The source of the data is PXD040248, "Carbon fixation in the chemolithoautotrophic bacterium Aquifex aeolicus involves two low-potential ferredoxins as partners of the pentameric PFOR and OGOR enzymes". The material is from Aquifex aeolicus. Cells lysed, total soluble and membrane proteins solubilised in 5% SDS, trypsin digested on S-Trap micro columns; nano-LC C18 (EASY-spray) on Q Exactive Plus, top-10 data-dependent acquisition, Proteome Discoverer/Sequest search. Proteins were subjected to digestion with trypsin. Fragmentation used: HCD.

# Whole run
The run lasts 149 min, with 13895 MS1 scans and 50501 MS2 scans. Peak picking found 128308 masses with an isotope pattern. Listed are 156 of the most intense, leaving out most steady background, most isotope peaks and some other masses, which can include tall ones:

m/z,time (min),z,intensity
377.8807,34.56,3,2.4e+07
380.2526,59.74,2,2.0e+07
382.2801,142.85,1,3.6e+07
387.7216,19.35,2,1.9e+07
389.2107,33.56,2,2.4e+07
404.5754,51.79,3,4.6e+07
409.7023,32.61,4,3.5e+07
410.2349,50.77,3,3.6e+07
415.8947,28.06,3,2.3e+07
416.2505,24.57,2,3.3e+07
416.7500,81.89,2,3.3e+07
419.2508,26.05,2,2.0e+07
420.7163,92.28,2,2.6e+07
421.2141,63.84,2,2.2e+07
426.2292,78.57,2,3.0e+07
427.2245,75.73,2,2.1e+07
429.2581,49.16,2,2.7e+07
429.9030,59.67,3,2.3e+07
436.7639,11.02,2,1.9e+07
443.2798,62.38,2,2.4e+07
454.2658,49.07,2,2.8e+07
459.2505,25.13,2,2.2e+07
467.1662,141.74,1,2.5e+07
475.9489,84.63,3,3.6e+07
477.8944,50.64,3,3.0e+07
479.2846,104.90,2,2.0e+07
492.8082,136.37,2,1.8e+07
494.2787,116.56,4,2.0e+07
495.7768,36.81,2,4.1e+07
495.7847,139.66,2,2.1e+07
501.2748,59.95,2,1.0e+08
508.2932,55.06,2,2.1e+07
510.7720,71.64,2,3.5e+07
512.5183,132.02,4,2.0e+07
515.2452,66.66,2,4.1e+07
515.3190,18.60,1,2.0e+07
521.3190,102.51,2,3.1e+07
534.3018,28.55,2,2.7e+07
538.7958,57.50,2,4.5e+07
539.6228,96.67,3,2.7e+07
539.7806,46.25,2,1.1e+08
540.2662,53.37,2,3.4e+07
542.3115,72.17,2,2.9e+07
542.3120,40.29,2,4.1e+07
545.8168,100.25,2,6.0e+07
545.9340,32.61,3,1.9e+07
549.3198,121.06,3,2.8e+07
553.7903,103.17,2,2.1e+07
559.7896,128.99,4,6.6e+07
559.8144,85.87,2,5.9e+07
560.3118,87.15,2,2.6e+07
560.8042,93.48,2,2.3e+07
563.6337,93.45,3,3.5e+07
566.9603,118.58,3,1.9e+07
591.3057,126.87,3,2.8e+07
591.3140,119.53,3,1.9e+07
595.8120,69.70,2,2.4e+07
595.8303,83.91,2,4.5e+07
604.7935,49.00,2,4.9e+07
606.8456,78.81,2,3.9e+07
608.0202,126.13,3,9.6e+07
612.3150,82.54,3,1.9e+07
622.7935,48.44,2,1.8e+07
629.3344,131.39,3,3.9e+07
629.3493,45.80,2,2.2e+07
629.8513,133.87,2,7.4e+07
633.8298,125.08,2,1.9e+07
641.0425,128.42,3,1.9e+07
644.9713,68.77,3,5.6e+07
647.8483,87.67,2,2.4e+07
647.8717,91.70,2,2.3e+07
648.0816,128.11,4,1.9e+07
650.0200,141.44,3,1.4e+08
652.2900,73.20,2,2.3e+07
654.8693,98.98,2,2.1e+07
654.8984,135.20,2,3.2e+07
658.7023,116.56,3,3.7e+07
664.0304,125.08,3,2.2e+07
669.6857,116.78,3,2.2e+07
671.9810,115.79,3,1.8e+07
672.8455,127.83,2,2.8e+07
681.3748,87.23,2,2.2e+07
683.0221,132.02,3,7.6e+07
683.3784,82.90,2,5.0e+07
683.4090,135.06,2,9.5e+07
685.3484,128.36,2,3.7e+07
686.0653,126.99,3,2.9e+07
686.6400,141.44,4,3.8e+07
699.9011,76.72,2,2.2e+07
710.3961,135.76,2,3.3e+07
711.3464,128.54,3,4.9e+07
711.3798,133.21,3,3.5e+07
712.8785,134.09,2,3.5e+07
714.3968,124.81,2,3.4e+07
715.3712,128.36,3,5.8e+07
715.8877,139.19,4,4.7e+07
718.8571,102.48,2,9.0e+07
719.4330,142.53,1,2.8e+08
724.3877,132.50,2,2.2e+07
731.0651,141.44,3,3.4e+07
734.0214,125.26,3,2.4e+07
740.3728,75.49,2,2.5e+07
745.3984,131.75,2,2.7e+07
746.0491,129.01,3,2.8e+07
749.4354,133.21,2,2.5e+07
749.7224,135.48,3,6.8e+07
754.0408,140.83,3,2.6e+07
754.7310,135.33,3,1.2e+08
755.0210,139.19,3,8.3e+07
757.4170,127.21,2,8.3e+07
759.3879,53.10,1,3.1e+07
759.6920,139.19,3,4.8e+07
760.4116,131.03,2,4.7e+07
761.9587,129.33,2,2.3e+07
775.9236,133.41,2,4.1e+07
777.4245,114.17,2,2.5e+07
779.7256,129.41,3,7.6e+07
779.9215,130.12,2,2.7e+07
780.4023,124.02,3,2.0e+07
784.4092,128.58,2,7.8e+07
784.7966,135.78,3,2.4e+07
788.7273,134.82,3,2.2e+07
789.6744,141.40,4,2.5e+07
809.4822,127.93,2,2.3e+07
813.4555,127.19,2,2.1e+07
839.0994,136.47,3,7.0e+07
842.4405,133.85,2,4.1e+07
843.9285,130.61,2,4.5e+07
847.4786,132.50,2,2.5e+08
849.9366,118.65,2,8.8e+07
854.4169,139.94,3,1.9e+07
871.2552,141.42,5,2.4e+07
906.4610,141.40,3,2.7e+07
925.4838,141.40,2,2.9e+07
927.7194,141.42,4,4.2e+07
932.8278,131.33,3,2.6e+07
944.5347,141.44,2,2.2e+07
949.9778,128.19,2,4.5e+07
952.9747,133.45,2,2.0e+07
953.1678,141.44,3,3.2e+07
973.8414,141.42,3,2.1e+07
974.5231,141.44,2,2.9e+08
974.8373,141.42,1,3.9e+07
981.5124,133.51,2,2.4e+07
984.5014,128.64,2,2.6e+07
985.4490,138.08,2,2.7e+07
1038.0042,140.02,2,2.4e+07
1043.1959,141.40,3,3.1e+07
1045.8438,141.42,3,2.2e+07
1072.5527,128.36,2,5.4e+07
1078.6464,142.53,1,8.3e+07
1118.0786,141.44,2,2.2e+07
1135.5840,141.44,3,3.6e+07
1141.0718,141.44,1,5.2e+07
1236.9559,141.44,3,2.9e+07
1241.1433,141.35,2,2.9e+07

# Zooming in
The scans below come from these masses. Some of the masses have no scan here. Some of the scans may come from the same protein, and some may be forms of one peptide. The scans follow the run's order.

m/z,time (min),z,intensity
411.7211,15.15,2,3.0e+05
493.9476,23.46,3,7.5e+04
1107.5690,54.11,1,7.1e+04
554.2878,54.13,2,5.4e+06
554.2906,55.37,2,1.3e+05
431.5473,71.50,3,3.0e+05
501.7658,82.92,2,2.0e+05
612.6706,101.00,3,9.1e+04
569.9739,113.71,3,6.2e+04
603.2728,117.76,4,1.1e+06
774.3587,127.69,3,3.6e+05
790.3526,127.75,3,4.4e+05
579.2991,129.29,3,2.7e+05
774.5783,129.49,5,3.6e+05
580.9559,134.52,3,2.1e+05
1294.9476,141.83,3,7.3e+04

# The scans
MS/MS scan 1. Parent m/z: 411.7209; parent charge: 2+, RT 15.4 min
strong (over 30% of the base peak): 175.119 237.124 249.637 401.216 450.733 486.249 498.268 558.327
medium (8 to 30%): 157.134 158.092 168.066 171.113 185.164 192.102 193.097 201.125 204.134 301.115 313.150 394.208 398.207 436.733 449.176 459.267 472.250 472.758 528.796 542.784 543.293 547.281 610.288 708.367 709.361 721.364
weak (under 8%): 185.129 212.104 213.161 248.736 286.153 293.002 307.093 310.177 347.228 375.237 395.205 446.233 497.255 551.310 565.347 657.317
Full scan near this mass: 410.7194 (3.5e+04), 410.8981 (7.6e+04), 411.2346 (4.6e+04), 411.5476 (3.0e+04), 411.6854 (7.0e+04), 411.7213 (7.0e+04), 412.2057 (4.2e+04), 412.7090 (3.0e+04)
Suggested sequence: IVNGEYK
Match confidence: very low, 30%
Protein: Polyamine aminopropyltransferase 1 (speE1, O66473), if the peptide is right
Annotation:
185.164 a2
213.161 b2
310.177 y2
610.288 y5
709.361 y6

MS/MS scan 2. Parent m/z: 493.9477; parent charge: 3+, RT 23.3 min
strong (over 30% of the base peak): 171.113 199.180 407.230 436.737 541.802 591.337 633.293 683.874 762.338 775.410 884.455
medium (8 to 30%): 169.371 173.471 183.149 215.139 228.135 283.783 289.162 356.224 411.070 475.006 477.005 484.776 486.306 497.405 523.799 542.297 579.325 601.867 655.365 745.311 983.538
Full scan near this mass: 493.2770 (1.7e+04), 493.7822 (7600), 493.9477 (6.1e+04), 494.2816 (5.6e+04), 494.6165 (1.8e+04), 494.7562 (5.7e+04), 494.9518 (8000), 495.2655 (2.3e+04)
Suggested sequence: LGGAVVVSSHSPNKK
Match confidence: very high, 99%
Protein: Uncharacterized protein aq_377 (aq_377, O66699)
Annotation:
171.113 b2
228.135 b3
486.306 y4
541.802 y10(2+)
591.337 y11(2+)
655.365 y13(2+)
683.874 y14(2+)
884.455 y8
983.538 y9

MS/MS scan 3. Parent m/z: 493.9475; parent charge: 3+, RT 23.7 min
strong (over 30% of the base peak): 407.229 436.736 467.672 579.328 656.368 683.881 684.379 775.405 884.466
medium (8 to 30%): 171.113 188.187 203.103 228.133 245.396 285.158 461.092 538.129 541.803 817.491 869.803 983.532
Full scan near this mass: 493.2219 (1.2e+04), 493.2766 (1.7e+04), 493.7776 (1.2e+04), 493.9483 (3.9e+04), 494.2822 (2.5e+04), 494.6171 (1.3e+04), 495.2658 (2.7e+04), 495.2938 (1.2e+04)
Same precursor as scan 2 and at about the same time. Recurring here: that scan's b2, b3, y8, y9, y10(2+) and y14(2+).
Suggested sequence: LGGAVVVSSHSPNKK
Match confidence: high, 90%
Protein: Uncharacterized protein aq_377 (aq_377, O66699)
Annotation:
171.113 b2
228.133 b3
285.158 int(GGAV)
541.803 y10(2+)
683.881 y14(2+)
684.379 y14(2+) iso1
884.466 y8
983.532 y9

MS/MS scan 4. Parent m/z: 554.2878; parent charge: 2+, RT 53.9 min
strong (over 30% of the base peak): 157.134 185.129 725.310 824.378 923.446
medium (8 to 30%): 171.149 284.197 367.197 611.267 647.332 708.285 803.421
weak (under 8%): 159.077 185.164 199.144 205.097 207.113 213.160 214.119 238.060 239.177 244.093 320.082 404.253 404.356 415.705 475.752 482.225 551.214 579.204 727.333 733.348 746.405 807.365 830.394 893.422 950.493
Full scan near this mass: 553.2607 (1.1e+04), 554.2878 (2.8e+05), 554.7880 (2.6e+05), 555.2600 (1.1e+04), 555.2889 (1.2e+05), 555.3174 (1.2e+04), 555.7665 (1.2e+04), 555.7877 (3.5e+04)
Suggested sequence: AIVVNEDGYK
Match confidence: very high, 99%
Protein: Polyamine aminopropyltransferase 1 (speE1, O66473)
Annotation:
157.134 a2
171.149 int(VV-CO)
185.129 b2
185.164 int(IV-CO)
199.144 int(VV)
213.160 int(IV)
214.119 int(VN)
244.093 int(NE)
284.197 b3
367.197 y3
482.225 y4
611.267 y5
708.285 y6-NH3
725.310 y6
824.378 y7
923.446 y8

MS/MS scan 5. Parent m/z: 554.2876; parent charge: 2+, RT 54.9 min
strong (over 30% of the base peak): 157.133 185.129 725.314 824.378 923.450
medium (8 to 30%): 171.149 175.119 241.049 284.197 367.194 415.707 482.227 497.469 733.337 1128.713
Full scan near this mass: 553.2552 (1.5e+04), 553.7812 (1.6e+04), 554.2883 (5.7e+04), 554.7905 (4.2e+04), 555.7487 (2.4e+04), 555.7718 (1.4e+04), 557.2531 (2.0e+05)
Same precursor as scan 4. Shared peaks include that scan's b2, b3, y3, y4, y6, y7 and y8.
Suggested sequence: AIVVNEDGYK
Match confidence: very high, 99%
Protein: Polyamine aminopropyltransferase 1 (speE1, O66473)
Annotation:
157.133 a2
185.129 b2
284.197 b3
367.194 y3
482.227 y4
725.314 y6
824.378 y7
923.450 y8

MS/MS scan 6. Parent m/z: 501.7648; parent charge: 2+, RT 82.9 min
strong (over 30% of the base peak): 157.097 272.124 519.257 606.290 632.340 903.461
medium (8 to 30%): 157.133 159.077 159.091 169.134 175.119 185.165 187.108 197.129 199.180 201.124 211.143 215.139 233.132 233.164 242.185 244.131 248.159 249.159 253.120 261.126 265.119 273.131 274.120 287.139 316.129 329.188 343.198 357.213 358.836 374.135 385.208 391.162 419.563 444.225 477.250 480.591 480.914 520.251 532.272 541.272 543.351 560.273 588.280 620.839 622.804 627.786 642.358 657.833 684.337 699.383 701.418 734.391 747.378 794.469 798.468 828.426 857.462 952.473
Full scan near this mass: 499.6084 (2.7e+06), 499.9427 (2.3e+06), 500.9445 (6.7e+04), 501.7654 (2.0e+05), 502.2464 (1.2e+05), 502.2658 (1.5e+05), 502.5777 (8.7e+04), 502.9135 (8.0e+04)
Suggested sequence: VGDVIKWEG
Match confidence: high, 85%
Protein: Uncharacterized protein aq_377 (aq_377, O66699)
Annotation:
157.097 b2
159.091 imm(W)
244.131 a3
272.124 b3
385.208 int(GDVI)
391.162 y3
444.225 int(KWE)
519.257 y4
632.340 y5
828.426 y7-H2O
903.461 y8

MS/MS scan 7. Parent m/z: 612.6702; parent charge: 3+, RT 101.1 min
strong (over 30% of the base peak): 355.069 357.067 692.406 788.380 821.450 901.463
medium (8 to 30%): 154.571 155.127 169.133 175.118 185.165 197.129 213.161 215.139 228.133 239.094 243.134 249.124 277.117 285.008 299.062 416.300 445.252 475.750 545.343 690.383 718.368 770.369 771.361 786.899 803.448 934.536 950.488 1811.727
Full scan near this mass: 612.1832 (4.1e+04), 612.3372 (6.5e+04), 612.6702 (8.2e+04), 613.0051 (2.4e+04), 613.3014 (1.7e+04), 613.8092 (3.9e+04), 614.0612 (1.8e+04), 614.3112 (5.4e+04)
Suggested sequence: KINDDTTLIEFELKR with an M+1 precursor
Match confidence: very high, 99%
Protein: Uncharacterized protein aq_377 (aq_377, O66699)
Annotation:
175.118 y1
416.300 y3
545.343 y4
692.406 y5
770.369 b7-H2O
771.361 b7-NH3
788.380 b7
803.448 y6-H2O
821.450 y6
901.463 b8
934.536 y7

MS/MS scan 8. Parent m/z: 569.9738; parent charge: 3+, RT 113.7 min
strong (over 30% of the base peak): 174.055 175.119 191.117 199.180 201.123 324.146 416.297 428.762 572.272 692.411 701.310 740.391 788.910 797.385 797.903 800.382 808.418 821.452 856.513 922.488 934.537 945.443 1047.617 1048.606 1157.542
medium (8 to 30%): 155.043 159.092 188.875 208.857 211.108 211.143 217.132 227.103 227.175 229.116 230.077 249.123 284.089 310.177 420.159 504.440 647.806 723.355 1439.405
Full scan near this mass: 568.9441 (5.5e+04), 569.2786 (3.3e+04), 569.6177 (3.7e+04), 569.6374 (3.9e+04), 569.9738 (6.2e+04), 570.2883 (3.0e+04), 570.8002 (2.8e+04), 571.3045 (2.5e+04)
Suggested sequence: INDDTTLIEFELKR with an M+1 precursor
Match confidence: high, 95%
Other possibilities: IN(+0.98)DDTTLIEFELKR (very low, 5%)
Protein: Uncharacterized protein aq_377 (aq_377, O66699)
Annotation under the best match:
175.119 y1
211.108 b2-NH3
416.297 y3
692.411 y5
740.391 y12(2+)
821.452 y6
934.537 y7
1047.617 y8

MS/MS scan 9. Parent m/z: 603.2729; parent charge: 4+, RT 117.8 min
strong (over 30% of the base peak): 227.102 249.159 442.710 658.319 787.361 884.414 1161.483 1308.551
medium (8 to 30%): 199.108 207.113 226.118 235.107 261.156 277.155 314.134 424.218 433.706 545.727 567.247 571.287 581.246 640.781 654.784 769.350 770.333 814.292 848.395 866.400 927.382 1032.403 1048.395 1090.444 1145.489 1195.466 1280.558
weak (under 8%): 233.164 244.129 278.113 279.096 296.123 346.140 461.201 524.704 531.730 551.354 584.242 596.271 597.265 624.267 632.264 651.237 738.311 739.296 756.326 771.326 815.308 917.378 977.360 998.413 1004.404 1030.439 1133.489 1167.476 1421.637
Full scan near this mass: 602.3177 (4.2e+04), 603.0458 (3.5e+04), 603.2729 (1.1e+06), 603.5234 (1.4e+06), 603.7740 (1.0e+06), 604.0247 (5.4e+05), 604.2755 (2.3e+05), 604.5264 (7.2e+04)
Suggested sequence: IYDADMH(+57.02)EYAFLPESFYNK
Match confidence: very low, 5%
Other possibilities: IYDAD(+57.02)MHEYAFLPESFYNK (very low, 5%); IYD(+57.02)ADMHEYAFLPESFYNK (very low, 5%); IYDADM(+57.02)HEYAFLPESFYNK (very low, 5%)
Protein: Polyamine aminopropyltransferase 1 (speE1, O66473), if the peptide is right
Annotation under the best match:
199.108 int(PE-CO)
207.113 int(YA-CO)
227.102 int(PE)
235.107 int(YA)
244.129 y2-NH3
249.159 a2
261.156 y2
277.155 b2
278.113 int(YN)
279.096 int(YD)
296.123 int(PES-H2O)
314.134 int(PES)
424.218 y3
433.706 y7-H2O(2+)
442.710 y7(2+)
461.201 int(PESF)
571.287 y4
624.267 int(PESFY)
658.319 y5
738.311 int(PESFYN)
769.350 y6-H2O
770.333 y6-NH3
787.361 y6
866.400 y7-H2O
884.414 y7
1032.403 b8
1167.476 a9
1195.466 b9

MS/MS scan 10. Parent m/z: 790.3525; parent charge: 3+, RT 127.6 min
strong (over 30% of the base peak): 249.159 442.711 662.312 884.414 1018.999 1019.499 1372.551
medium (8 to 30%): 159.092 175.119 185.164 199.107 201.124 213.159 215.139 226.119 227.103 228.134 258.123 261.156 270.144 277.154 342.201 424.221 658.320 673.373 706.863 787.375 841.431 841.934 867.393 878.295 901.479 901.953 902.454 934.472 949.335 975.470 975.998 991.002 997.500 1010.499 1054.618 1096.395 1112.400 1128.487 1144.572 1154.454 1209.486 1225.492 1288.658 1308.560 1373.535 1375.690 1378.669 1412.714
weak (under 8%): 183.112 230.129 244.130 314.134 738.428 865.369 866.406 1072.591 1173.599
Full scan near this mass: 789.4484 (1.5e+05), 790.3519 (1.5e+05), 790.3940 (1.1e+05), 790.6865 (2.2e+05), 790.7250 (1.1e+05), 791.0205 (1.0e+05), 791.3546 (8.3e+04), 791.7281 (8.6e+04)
Suggested sequence: IYDADM(+15.99)HEYAFLPESFYNK
Match confidence: very high, 98%
Protein: Polyamine aminopropyltransferase 1 (speE1, O66473)
Annotation:
244.130 y2-NH3
249.159 a2
261.156 y2
277.154 b2
314.134 int(PES)
424.221 y3
442.711 y7(2+)
658.320 y5
787.375 y6
866.406 y7-H2O
867.393 y7-NH3
884.414 y7
997.500 y8
1128.487 y18(2+)
1144.572 y9
1154.454 b9
1225.492 b10
1308.560 b11-CH4SO
1372.551 b11
1378.669 y11

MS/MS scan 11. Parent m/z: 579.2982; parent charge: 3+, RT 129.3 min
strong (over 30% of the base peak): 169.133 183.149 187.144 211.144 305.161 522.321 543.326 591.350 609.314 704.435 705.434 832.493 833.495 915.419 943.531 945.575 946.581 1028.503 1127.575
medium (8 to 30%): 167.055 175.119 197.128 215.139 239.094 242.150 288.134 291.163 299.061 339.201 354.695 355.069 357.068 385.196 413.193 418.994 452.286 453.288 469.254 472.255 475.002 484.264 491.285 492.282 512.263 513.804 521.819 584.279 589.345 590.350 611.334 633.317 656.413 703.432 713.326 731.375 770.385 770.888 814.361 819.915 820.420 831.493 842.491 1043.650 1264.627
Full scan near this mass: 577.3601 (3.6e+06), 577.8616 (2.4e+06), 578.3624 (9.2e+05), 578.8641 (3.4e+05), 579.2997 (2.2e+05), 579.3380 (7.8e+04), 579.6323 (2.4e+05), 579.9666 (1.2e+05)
Suggested sequence: PVGFAHVLTTEDFFR
Match confidence: very high, 99%
Protein: Polyamine aminopropyltransferase 1 (speE1, O66473)
Annotation:
169.133 a2
175.119 y1
197.128 b2
305.161 b6(2+)
354.695 b7(2+)
413.193 int(GFAH)
469.254 y3
472.255 b5
584.279 y4
609.314 b6
713.326 y5
770.385 y13(2+)
770.888 y13(2+) iso1
819.915 y14(2+)
820.420 y14(2+) iso1
915.419 y7
1028.503 y8
1127.575 y9
1264.627 y10

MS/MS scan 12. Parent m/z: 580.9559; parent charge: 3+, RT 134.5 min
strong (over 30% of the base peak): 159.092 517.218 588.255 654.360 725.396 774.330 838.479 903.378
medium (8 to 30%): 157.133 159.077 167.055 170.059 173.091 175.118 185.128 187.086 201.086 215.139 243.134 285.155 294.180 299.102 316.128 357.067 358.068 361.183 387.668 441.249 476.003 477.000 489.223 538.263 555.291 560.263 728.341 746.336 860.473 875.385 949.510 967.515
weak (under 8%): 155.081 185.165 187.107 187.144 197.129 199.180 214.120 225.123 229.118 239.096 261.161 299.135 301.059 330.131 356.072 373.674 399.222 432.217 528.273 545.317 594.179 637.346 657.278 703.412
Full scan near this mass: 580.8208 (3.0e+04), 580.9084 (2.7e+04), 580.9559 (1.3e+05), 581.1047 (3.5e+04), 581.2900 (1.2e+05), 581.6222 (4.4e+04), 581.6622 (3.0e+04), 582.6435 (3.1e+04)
Suggested sequence: RAC(+57.02)EAWELAVNFFK
Match confidence: very high, 99%
Protein: Putative carboxymethylenebutenolidase (aq_1997, O67802)
Annotation:
157.133 int(LA-CO)
159.092 imm(W)
173.091 int(EA-CO)
185.128 int(LA)
201.086 int(EA)
214.120 int(VN)
215.139 int(EL-CO)
225.123 int(EL-H2O)
243.134 int(EL)
285.155 int(AVN)
294.180 y2
316.128 int(WE)
361.183 int(VNF)
387.668 b6(2+)
441.249 y3
489.223 a4
517.218 b4
538.263 y4-NH3
555.291 y4
560.263 a5
588.255 b5
654.360 y5
725.396 y6
746.336 a6
774.330 b6
838.479 y7
875.385 a7
903.378 b7
949.510 y8-H2O
967.515 y8

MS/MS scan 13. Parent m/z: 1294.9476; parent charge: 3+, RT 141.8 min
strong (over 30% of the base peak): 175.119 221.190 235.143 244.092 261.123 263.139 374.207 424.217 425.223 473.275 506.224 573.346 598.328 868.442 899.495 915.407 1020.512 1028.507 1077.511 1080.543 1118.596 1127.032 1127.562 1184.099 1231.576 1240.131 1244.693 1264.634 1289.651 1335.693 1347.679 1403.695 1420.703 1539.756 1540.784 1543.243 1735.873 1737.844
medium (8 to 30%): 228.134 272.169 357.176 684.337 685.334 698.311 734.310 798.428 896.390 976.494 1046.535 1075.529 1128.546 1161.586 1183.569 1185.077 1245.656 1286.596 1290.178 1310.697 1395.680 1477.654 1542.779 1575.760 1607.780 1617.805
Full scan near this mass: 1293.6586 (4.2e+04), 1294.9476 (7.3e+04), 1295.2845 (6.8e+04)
Suggested sequence: YVQDYENEFDVIIVDSTDPVGFAHVLTTEDFFR with an M+2 precursor
Match confidence: very high, 98%
Protein: Polyamine aminopropyltransferase 1 (speE1, O66473)
Annotation:
175.119 y1
235.143 a2
263.139 b2
506.224 b4
868.442 y15(2+)
915.407 y7
976.494 y17(2+)
1028.507 y8
1077.511 y19(2+)
1127.032 y20(2+)
1127.562 y9
1183.569 y21(2+)
1240.131 y22(2+)
1264.634 y10
1289.651 y23(2+)
1335.693 y11
1420.703 y25(2+)
1539.756 y13
1575.760 b28-H2O(2+)
1735.873 y15

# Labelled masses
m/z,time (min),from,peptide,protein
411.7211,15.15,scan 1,IVNGEYK (only a guess),"speE1, if the peptide is right"
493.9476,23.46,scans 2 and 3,LGGAVVVSSHSPNKK,aq_377
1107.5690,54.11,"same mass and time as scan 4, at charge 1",AIVVNEDGYK,speE1
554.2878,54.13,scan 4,AIVVNEDGYK,speE1
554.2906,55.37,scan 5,AIVVNEDGYK,speE1
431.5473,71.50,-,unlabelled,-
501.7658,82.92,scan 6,VGDVIKWEG,aq_377
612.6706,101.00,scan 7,KINDDTTLIEFELKR with an M+1 precursor,aq_377
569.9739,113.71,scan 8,INDDTTLIEFELKR with an M+1 precursor,aq_377
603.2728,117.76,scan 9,IYDADMH(+57.02)EYAFLPESFYNK (only a guess),"speE1, if the peptide is right"
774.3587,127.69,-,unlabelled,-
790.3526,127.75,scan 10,IYDADM(+15.99)HEYAFLPESFYNK,speE1
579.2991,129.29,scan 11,PVGFAHVLTTEDFFR,speE1
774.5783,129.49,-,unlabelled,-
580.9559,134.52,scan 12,RAC(+57.02)EAWELAVNFFK,aq_1997
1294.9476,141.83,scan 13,YVQDYENEFDVIIVDSTDPVGFAHVLTTEDFFR with an M+2 precursor,speE1

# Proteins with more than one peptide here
- Scans 2, 3, 6, 7 and 8: 4 peptides of Uncharacterized protein aq_377 (aq_377, O66699). These scans cover residues 18-32 and 88-111 of its 111 residues.
- Scans 4, 5, 10, 11 and 13: 4 peptides of Polyamine aminopropyltransferase 1 (speE1, O66473). These scans cover residues 133-175 and 254-272 of its 280 residues. Scans 1 and 9 may belong here too.